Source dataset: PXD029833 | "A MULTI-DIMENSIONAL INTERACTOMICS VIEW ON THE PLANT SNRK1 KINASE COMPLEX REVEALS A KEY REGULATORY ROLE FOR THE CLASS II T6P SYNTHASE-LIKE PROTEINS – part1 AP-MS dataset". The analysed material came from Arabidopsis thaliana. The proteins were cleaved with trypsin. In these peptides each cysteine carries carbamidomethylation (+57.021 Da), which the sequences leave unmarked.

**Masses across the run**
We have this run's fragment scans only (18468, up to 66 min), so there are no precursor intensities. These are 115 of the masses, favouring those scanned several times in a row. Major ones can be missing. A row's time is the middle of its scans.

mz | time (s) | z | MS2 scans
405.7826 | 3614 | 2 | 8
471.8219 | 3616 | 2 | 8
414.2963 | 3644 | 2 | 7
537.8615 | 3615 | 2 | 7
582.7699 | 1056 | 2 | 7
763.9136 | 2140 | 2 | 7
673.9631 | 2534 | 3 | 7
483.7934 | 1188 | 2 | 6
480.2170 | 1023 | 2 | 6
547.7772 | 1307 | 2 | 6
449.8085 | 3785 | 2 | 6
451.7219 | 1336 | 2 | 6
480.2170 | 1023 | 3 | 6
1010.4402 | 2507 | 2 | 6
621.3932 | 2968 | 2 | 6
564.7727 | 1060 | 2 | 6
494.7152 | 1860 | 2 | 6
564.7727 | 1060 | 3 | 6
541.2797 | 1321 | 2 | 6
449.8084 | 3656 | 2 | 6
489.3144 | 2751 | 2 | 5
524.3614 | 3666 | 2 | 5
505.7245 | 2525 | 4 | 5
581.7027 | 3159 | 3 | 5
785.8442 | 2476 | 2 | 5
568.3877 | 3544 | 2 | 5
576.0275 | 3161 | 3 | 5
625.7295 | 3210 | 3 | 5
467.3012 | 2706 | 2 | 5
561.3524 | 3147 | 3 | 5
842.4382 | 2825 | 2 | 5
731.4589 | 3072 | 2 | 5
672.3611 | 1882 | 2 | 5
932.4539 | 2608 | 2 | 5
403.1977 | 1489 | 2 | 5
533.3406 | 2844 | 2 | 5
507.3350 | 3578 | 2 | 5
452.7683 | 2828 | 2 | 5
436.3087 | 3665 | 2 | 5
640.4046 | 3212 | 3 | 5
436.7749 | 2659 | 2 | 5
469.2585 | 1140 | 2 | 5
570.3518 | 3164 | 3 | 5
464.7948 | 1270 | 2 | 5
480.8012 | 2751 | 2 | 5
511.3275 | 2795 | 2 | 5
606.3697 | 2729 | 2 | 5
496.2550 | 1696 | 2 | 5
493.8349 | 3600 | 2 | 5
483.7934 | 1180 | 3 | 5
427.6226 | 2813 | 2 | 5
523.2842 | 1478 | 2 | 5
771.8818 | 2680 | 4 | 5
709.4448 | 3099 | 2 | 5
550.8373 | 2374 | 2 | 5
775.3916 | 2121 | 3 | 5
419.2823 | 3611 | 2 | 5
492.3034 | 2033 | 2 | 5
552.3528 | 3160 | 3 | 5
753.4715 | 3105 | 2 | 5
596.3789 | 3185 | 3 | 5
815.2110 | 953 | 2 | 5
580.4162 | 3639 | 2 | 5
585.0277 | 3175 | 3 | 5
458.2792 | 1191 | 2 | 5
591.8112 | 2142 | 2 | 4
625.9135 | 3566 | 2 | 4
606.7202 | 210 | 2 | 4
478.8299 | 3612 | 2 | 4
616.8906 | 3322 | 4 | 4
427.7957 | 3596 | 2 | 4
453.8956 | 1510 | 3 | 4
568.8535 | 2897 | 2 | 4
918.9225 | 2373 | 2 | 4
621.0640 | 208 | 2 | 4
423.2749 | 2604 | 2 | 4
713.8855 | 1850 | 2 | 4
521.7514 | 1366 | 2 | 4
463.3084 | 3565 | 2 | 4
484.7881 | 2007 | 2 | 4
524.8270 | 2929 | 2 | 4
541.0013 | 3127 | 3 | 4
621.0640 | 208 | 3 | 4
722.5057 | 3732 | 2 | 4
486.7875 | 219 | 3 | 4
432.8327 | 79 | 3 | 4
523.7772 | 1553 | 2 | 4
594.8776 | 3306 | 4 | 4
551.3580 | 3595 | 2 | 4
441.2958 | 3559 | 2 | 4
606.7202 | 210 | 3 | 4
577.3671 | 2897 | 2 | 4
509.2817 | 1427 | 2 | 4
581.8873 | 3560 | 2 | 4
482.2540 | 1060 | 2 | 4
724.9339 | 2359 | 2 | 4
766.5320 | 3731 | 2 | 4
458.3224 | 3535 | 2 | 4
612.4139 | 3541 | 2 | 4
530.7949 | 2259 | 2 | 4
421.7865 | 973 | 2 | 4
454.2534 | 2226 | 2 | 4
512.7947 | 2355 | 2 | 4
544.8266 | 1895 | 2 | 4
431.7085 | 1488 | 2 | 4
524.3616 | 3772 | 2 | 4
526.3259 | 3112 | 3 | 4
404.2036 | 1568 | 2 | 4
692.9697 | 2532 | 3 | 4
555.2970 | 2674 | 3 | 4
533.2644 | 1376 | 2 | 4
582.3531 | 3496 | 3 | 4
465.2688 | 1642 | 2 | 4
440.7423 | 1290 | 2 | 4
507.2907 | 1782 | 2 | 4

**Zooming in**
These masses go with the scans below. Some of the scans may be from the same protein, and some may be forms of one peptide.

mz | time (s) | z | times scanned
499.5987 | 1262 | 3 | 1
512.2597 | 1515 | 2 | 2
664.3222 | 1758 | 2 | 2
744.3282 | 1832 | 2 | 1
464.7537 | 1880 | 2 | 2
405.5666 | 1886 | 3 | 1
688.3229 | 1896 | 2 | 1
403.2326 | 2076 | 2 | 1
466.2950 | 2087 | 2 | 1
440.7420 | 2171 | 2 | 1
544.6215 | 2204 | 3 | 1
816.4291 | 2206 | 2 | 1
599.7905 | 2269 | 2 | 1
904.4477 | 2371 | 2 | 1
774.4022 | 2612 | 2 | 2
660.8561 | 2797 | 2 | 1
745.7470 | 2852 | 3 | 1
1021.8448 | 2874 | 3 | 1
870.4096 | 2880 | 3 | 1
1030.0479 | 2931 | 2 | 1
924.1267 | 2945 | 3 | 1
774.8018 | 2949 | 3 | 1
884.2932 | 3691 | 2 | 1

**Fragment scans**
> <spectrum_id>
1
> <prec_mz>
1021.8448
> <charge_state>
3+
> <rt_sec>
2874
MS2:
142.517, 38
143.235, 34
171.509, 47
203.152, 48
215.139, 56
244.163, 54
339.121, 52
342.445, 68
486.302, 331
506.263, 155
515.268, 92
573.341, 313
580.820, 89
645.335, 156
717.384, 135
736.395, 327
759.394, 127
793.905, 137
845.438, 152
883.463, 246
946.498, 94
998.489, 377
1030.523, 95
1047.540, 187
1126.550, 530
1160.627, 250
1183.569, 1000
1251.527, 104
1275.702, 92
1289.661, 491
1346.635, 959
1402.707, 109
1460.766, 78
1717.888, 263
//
Candidate: RTLSSTAQTTIEIDSLYGGADFYSPITR
Estimated confidence: firm
Peak labels: 215.139 is int TL; 486.302 is y4; 515.268 is b10-H2O^2; 573.341 is y5; 580.820 is b11^2; 645.335 is b12^2; 717.384 is b7; 736.395 is y6; 759.394 is b14^2; 793.905 is b15-H2O^2; 845.438 is b8; 883.463 is y7; 946.498 is b9; 998.489 is y8; 1030.523 is b10-NH3; 1047.540 is b10; 1126.550 is y10; 1160.627 is b11; 1183.569 is y11; 1289.661 is b12; 1346.635 is y12; 1717.888 is b16

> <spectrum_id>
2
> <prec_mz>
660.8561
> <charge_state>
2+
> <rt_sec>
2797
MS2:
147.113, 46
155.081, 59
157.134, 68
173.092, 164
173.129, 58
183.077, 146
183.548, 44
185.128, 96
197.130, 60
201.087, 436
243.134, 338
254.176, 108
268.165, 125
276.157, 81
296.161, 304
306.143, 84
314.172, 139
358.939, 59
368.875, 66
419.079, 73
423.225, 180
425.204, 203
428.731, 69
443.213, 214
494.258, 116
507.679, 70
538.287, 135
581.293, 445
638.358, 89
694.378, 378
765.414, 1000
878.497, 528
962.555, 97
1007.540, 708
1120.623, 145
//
Candidate: EAIEIAISAFEK
Estimated confidence: firm
Peak labels: 147.113 is y1; 157.134 is int AI-CO; 173.092 is a2; 183.077 is b2-H2O; 185.128 is int AI; 201.087 is b2; 243.134 is int IE; 276.157 is y2; 296.161 is b3-H2O; 306.143 is int SAF; 314.172 is b3; 423.225 is y3; 425.204 is b4-H2O; 443.213 is b4; 494.258 is y4; 538.287 is b5-H2O; 581.293 is y5; 694.378 is y6; 765.414 is y7; 878.497 is y8; 1007.540 is y9; 1120.623 is y10

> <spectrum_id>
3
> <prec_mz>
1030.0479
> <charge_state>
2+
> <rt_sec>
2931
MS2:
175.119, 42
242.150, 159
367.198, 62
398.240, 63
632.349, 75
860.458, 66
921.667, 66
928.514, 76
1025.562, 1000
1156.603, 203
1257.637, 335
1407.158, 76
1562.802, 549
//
Candidate: IQVGVFSATMPPEALEITR
Estimated confidence: good
Peak labels: 175.119 is y1; 242.150 is b2; 398.240 is b4; 928.514 is y8; 1025.562 is y9; 1156.603 is y10; 1562.802 is y14

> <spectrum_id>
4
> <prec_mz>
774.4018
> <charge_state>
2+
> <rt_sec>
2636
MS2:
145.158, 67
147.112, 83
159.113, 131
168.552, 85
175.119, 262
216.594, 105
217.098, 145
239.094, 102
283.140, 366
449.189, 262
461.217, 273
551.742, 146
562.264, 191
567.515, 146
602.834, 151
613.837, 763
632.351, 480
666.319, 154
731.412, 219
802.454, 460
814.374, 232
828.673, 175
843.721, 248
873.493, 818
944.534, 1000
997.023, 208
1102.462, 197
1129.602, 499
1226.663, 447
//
Candidate: FSSPGQAAAVSALWR
Estimated confidence: firm
Peak labels: 175.119 is y1; 217.098 is b2-H2O; 283.140 is int PGQ; 613.837 is y12^2; 632.351 is y5; 731.412 is y6; 802.454 is y7; 873.493 is y8; 944.534 is y9; 1129.602 is y11; 1226.663 is y12

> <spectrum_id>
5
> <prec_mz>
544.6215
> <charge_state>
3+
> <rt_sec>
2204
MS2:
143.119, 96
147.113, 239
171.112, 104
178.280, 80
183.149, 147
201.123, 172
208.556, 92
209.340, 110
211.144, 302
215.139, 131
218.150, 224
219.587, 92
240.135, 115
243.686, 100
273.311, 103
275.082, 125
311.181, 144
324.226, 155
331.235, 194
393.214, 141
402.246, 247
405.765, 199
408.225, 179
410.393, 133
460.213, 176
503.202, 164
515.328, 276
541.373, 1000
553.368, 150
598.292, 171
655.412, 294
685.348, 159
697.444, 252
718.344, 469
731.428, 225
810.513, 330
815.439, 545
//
Candidate: MKELESVCNPIIAK
Estimated confidence: firm
Peak labels: 147.113 is y1; 183.149 is int PI-CO; 201.123 is y2-NH3; 211.144 is int PI; 218.150 is y2; 275.082 is int CN; 324.226 is int PII; 331.235 is y3; 408.225 is y7^2; 541.373 is y5; 655.412 is y6; 718.344 is b6; 815.439 is y7

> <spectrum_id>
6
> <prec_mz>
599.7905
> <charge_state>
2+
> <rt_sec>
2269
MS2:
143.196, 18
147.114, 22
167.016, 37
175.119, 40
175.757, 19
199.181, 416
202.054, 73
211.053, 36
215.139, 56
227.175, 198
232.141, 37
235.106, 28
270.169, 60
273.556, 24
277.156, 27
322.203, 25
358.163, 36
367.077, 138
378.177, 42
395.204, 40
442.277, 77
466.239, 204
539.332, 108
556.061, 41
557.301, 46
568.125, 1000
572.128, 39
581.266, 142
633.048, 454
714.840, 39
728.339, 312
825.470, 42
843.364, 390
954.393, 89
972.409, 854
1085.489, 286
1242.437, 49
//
Candidate: ILEDFDAYGR
Estimated confidence: firm
Peak labels: 175.119 is y1; 199.181 is a2; 227.175 is b2; 232.141 is y2; 235.106 is int AY; 358.163 is int LED; 378.177 is y3-NH3; 395.204 is y3; 466.239 is y4; 581.266 is y5; 728.339 is y6; 843.364 is y7; 954.393 is y8-H2O; 972.409 is y8; 1085.489 is y9

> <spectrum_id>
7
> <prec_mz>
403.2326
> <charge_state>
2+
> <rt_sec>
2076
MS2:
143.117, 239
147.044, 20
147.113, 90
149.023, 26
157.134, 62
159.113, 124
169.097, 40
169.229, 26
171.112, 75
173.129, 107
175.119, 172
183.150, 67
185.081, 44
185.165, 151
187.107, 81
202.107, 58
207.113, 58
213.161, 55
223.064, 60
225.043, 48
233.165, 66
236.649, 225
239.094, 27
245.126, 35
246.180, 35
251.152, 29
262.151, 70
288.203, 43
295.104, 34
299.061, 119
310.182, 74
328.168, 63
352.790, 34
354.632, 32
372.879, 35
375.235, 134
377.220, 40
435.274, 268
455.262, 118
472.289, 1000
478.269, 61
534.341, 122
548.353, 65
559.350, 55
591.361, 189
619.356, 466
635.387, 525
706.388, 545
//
Candidate: VSFPLSR
Estimated confidence: firm
Peak labels: 159.113 is a2; 169.097 is b2-H2O; 175.119 is y1; 187.107 is b2; 236.649 is y4^2; 245.126 is y2-NH3; 262.151 is y2; 310.182 is y5^2; 375.235 is y3; 455.262 is y4-NH3; 472.289 is y4; 619.356 is y5; 706.388 is y6

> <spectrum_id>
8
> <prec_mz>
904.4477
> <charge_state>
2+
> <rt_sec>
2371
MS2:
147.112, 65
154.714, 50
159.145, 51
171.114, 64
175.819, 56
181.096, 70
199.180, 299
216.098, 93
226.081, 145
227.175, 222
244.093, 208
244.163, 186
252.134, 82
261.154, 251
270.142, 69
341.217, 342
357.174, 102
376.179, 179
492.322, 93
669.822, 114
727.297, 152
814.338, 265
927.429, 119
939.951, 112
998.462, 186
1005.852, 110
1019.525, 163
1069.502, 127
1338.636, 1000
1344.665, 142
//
Candidate: IINEPTAAALSYGMN(+0.98)NK
Estimated confidence: good
Could also be: IINEPTAAALSYGMNN(+0.98)K (speculative)
The doubt is over which residue is modified.
Peak labels for the leading candidate: 147.112 is y1; 199.180 is a2; 216.098 is int NE-CO; 226.081 is int NE-H2O; 227.175 is b2; 244.093 is int NE; 252.134 is int PTA-H2O; 261.154 is y2; 270.142 is int PTA; 341.217 is b3; 357.174 is int INE; 376.179 is y3; 669.822 is y13^2; 727.297 is y6; 814.338 is y7; 927.429 is y8; 998.462 is y9; 1069.502 is y10; 1338.636 is y13

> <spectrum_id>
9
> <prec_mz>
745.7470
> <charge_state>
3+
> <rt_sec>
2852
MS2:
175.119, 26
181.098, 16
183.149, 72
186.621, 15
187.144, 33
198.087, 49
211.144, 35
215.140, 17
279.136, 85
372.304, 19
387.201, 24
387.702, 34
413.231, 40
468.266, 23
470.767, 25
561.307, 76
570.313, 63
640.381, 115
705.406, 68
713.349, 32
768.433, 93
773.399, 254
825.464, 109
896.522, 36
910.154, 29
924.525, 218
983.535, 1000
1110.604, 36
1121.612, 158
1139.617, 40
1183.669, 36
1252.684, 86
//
Candidate: REQLLQGVQSLPIPMQIER
Estimated confidence: firm
Peak labels: 175.119 is y1; 183.149 is int LP-CO; 211.144 is int LP; 387.201 is y6^2; 413.231 is b7^2; 561.307 is b10-H2O^2; 570.313 is b10^2; 640.381 is b5; 768.433 is b6; 773.399 is y6; 825.464 is b7; 924.525 is b8; 983.535 is y8; 1121.612 is b10-H2O; 1139.617 is b10; 1183.669 is y10; 1252.684 is b11

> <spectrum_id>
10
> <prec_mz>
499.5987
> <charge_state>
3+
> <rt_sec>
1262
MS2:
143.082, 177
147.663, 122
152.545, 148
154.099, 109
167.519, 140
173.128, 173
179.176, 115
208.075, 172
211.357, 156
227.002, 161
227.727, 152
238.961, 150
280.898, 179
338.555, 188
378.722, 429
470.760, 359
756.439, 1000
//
Candidate: GGSLQNPSPTAPSRK
Estimated confidence: tentative
Peak labels: 378.722 is y7^2; 470.760 is y9^2; 756.439 is y7

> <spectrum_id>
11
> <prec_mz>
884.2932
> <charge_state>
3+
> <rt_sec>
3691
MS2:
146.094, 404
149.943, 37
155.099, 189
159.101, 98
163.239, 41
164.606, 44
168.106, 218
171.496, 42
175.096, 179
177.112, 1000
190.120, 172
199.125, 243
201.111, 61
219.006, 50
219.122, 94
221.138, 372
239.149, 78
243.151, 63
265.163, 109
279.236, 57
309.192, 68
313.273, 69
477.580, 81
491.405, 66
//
Candidate: unassigned

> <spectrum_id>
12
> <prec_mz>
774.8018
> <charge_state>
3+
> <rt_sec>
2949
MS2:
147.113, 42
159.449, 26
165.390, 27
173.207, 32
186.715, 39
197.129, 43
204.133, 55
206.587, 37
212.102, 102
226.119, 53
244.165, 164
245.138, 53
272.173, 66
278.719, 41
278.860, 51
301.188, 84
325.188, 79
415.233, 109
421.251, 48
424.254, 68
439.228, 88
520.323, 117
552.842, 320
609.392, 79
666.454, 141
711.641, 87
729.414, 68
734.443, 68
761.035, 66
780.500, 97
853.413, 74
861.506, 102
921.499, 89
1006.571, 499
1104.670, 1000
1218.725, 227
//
Candidate: LLHGVTIASGGVLPNINPVLLPK
Estimated confidence: good
Peak labels: 147.113 is y1; 197.129 is int PV; 212.102 is int PN; 244.165 is y2; 325.188 is int LPN; 421.251 is b4; 424.254 is int VLPN; 439.228 is int PNIN; 520.323 is b5; 552.842 is y10^2; 609.392 is y11^2; 666.454 is y6; 734.443 is b7; 780.500 is y7; 1006.571 is b11; 1104.670 is y10; 1218.725 is b13

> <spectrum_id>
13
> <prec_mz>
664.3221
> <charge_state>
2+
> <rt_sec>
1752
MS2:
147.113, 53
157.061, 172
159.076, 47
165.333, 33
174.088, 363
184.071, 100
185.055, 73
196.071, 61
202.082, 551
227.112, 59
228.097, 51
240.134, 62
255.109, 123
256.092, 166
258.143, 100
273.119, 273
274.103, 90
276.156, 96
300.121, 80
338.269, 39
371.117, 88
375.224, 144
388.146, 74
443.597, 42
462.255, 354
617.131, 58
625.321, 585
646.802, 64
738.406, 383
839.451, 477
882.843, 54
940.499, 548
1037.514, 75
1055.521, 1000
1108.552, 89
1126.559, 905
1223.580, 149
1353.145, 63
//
Candidate: NSADTTIYSVEK
Estimated confidence: firm
Peak labels: 147.113 is y1; 159.076 is int SA; 174.088 is a2; 184.071 is b2-H2O; 185.055 is b2-NH3; 202.082 is b2; 255.109 is b3-H2O; 256.092 is b3-NH3; 258.143 is y2-H2O; 273.119 is b3; 274.103 is int SAD; 276.156 is y2; 371.117 is b4-NH3; 375.224 is y3; 388.146 is b4; 462.255 is y4; 625.321 is y5; 738.406 is y6; 839.451 is y7; 940.499 is y8; 1037.514 is y9-H2O; 1055.521 is y9; 1108.552 is y10-H2O; 1126.559 is y10

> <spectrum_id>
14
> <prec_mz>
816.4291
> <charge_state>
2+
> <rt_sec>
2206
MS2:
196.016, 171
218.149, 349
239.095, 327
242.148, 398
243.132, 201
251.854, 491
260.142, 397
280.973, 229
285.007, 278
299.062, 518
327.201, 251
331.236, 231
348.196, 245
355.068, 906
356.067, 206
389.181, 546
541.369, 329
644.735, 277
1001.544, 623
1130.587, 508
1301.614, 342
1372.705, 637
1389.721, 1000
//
Same neutral mass as scan 5, at another charge and at about the same time. Shared peaks include scan 5's y2, y3 and y5.
Candidate: MKELESVCNPIIAK
Estimated confidence: firm
Peak labels: 218.149 is y2; 243.132 is int EL; 260.142 is b2; 331.236 is y3; 389.181 is b3; 541.369 is y5; 1001.544 is y9; 1130.587 is y10; 1301.614 is b11; 1372.705 is y12

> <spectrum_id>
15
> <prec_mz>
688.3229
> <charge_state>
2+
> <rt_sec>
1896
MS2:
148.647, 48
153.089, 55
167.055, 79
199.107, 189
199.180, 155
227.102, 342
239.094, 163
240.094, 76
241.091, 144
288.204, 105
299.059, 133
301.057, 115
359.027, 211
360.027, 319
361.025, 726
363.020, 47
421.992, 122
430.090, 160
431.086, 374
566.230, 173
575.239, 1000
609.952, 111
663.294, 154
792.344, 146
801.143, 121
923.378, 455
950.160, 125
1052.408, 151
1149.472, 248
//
Candidate: LLPEMETDDNAK
Estimated confidence: good
Peak labels: 199.180 is a2; 566.230 is y10-H2O^2; 575.239 is y10^2; 663.294 is y6; 792.344 is y7; 923.378 is y8; 1149.472 is y10

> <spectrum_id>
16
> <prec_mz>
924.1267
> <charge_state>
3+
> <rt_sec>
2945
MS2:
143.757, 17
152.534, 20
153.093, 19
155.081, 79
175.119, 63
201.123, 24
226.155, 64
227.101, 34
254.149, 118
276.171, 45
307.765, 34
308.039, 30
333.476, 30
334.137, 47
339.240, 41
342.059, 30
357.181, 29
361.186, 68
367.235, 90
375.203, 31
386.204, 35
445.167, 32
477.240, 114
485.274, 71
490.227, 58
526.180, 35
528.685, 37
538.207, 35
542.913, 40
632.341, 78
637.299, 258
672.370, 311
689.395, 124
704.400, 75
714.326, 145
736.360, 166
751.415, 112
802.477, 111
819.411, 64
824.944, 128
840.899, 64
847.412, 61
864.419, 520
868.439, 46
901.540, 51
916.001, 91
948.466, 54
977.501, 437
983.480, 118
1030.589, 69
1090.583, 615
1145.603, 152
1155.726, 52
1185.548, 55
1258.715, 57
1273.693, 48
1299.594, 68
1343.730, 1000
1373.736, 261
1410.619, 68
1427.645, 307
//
Candidate: KEQVFSTYSDNQPGVLIQVFEGER
Estimated confidence: firm
Peak labels: 155.081 is int PG; 175.119 is y1; 254.149 is int PGV; 334.137 is int FEG; 361.186 is y3; 367.235 is int PGVL; 375.203 is int QVF; 386.204 is b3; 445.167 is int SDNQ; 485.274 is b4; 490.227 is y4; 632.341 is b5; 637.299 is y5; 672.370 is y12^2; 714.326 is b12^2; 736.360 is y6; 840.899 is b15^2; 864.419 is y7; 977.501 is y8; 983.480 is b8; 1090.583 is y9; 1185.548 is b10; 1299.594 is b11; 1343.730 is y12; 1410.619 is b12-NH3; 1427.645 is b12

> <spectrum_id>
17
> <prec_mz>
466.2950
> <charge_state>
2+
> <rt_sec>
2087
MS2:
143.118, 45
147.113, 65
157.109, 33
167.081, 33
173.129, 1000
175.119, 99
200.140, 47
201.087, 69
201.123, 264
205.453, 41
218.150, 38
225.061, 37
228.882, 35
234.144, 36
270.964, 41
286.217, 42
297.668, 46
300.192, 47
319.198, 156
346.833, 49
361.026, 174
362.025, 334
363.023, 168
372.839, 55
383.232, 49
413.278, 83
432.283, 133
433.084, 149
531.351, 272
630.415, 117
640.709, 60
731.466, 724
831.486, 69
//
Candidate: SITVVLTAK
Estimated confidence: firm
Peak labels: 147.113 is y1; 173.129 is a2; 200.140 is y2-H2O; 201.123 is b2; 218.150 is y2; 300.192 is int TVV; 319.198 is y3; 383.232 is b4-H2O; 413.278 is int ITVV; 432.283 is y4; 531.351 is y5; 630.415 is y6; 731.466 is y7

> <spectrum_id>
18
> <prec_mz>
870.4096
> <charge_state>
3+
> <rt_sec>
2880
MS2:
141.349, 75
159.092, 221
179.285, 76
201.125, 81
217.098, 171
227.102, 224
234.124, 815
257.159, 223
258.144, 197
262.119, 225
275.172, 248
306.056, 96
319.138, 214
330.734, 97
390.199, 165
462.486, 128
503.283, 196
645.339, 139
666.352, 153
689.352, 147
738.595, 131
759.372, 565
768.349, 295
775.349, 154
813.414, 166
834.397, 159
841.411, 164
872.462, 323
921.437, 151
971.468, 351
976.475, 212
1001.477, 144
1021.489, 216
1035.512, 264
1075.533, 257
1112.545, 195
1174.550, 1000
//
Candidate: NFGSYVTHETNHFVYFYLDQK
Estimated confidence: firm
Peak labels: 201.125 is int VT; 234.124 is a2; 257.159 is y2-H2O; 258.144 is y2-NH3; 262.119 is b2; 275.172 is y2; 319.138 is b3; 390.199 is y3; 503.283 is y4; 666.352 is y5; 813.414 is y6; 971.468 is y15^2; 976.475 is y7; 1075.533 is y8; 1174.550 is y19^2

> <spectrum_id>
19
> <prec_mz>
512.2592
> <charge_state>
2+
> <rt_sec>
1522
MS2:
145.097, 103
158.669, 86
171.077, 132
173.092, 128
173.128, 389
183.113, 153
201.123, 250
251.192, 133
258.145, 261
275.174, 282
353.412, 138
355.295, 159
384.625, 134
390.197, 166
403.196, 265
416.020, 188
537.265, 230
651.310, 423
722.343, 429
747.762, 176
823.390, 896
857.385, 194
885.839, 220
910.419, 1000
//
Candidate: LSTANFDQK
Estimated confidence: firm
Peak labels: 145.097 is int TA-CO; 173.092 is int TA; 173.128 is a2; 183.113 is b2-H2O; 201.123 is b2; 258.145 is y2-NH3; 275.174 is y2; 390.197 is y3; 403.196 is y7-H2O^2; 537.265 is y4; 651.310 is y5; 722.343 is y6; 823.390 is y7; 910.419 is y8

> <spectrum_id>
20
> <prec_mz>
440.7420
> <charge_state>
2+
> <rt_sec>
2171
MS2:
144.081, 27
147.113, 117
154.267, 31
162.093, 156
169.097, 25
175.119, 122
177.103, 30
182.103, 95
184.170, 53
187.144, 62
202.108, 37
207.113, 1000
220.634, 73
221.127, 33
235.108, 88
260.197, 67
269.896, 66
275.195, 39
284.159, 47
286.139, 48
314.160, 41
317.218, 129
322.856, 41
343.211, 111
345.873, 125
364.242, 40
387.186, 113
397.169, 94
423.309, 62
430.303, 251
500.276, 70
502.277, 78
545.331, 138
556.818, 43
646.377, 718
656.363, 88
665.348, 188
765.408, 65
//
Candidate: SFTDLGLK
Estimated confidence: firm
Peak labels: 147.113 is y1; 207.113 is a2; 235.108 is b2; 260.197 is y2; 286.139 is int DLG; 317.218 is y3; 387.186 is int TDLG; 430.303 is y4; 545.331 is y5; 646.377 is y6

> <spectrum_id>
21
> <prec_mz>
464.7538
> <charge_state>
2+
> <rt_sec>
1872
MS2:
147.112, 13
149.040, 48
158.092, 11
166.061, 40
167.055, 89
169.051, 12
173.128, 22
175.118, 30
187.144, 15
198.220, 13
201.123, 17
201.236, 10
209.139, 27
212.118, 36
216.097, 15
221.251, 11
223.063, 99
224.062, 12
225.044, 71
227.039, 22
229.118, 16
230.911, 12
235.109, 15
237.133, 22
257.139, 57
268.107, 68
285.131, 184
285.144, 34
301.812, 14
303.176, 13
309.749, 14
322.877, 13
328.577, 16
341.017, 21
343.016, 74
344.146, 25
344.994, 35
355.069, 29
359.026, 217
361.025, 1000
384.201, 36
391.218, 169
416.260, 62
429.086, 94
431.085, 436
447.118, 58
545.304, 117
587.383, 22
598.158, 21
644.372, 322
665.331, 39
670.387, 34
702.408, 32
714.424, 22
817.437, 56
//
Candidate: FHVELGAR
Estimated confidence: firm
Peak labels: 158.092 is y1-NH3; 175.118 is y1; 257.139 is a2; 285.131 is b2; 303.176 is y3; 384.201 is b3; 391.218 is y7^2; 416.260 is y4; 545.304 is y5; 644.372 is y6; 665.331 is b6-H2O

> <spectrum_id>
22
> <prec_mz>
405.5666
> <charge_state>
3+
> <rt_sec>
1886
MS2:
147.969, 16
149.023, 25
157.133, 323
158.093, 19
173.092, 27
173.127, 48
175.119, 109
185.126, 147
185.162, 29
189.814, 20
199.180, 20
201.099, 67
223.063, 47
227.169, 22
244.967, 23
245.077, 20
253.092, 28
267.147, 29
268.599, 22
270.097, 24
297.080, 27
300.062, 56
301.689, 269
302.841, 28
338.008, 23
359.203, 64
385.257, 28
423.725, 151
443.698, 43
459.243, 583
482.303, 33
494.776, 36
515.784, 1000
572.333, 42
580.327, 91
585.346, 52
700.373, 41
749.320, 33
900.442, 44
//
Candidate: ALLAEDASLRR
Estimated confidence: firm
Peak labels: 157.133 is a2; 158.093 is y1-NH3; 175.119 is y1; 185.126 is b2; 245.077 is int ED; 301.689 is y5^2; 359.203 is y6^2; 423.725 is y7^2; 459.243 is y8^2; 515.784 is y9^2; 572.333 is y10^2; 585.346 is y5-NH3; 700.373 is y6-NH3

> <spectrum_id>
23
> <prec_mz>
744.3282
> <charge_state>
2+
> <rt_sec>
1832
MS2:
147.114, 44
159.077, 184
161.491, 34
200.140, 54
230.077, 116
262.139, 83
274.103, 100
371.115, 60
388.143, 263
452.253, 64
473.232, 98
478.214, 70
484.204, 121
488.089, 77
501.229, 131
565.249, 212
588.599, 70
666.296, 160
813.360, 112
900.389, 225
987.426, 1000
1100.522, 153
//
Candidate: SADNISSFTSTDDK
Estimated confidence: firm
Peak labels: 147.114 is y1; 159.077 is b2; 230.077 is int DN; 262.139 is y2; 274.103 is b3; 371.115 is b4-NH3; 388.143 is b4; 473.232 is a5; 478.214 is y4; 484.204 is b5-NH3; 501.229 is b5; 565.249 is y5; 666.296 is y6; 813.360 is y7; 900.389 is y8; 987.426 is y9; 1100.522 is y10

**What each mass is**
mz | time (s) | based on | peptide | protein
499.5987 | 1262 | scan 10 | GGSLQNPSPTAPSRK (uncertain) | DUF7725 domain-containing protein (A0A654GAV0), if the peptide is right
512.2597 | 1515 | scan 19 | LSTANFDQK | At2g33210
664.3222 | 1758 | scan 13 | NSADTTIYSVEK | HSP70-9
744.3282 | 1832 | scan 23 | SADNISSFTSTDDK | DUF7725 domain-containing protein (A0A654GAV0)
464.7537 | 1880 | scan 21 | FHVELGAR | SDH7A
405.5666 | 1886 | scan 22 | ALLAEDASLRR | SDH7A
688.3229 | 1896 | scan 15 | LLPEMETDDNAK | MED8
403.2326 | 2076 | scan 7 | VSFPLSR | TAF9
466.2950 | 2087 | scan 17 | SITVVLTAK | EXL2 (or a close relative)
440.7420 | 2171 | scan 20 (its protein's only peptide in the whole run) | SFTDLGLK | hypothetical protein (A0A7G2E5D7) (rests on one peptide)
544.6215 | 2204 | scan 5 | MKELESVCNPIIAK | HSP70-2
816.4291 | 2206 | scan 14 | MKELESVCNPIIAK | HSP70-2
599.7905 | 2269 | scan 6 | ILEDFDAYGR | MED8
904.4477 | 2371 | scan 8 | IINEPTAAALSYGMN(+0.98)NK (site uncertain) | HSP70-9
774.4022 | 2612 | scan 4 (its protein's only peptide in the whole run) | FSSPGQAAAVSALWR | NUP35 (rests on one peptide)
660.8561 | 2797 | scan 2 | EAIEIAISAFEK | Dynein light chain (Q84VW0)
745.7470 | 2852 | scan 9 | REQLLQGVQSLPIPMQIER | MED8
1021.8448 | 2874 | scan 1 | RTLSSTAQTTIEIDSLYGGADFYSPITR | HSP70-2
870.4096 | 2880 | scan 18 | NFGSYVTHETNHFVYFYLDQK | Dynein light chain (Q84VW0)
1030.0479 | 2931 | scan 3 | IQVGVFSATMPPEALEITR | TIF4A-2 (or a close relative)
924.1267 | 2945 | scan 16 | KEQVFSTYSDNQPGVLIQVFEGER | HSP70-2
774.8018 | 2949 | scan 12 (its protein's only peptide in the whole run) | LLHGVTIASGGVLPNINPVLLPK | At5g27670 (rests on one peptide)
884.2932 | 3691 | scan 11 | not assigned | -

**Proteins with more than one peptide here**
- Scans 1, 5, 14 and 16: 3 peptides of Heat shock 70 kDa protein 2 (HSP70-2, P22954). These scans cover residues 278-305, 430-453 and 602-615 of its 653 residues.
- Scans 2 and 18: 2 peptides of Dynein light chain (DL4005W, Q84VW0). These scans cover residues 54-65 and 95-115 of its 123 residues.
- Scans 6, 9 and 15: 3 peptides of Mediator of RNA polymerase II transcription subunit 8 (MED8, Q4V3C1). These scans cover residues 44-53 and 111-141 of its 524 residues.
- Scans 8 and 13: 2 peptides of Heat shock 70 kDa protein 9, mitochondrial (HSP70-9, Q8GUM2). These scans cover residues 218-234 and 581-592 of its 682 residues.
- Scans 21 and 22: 2 peptides of Succinate dehydrogenase subunit 7A, mitochondrial (SDH7A, Q9C5E8). These scans cover residues 31-38 and 41-51 of its 93 residues.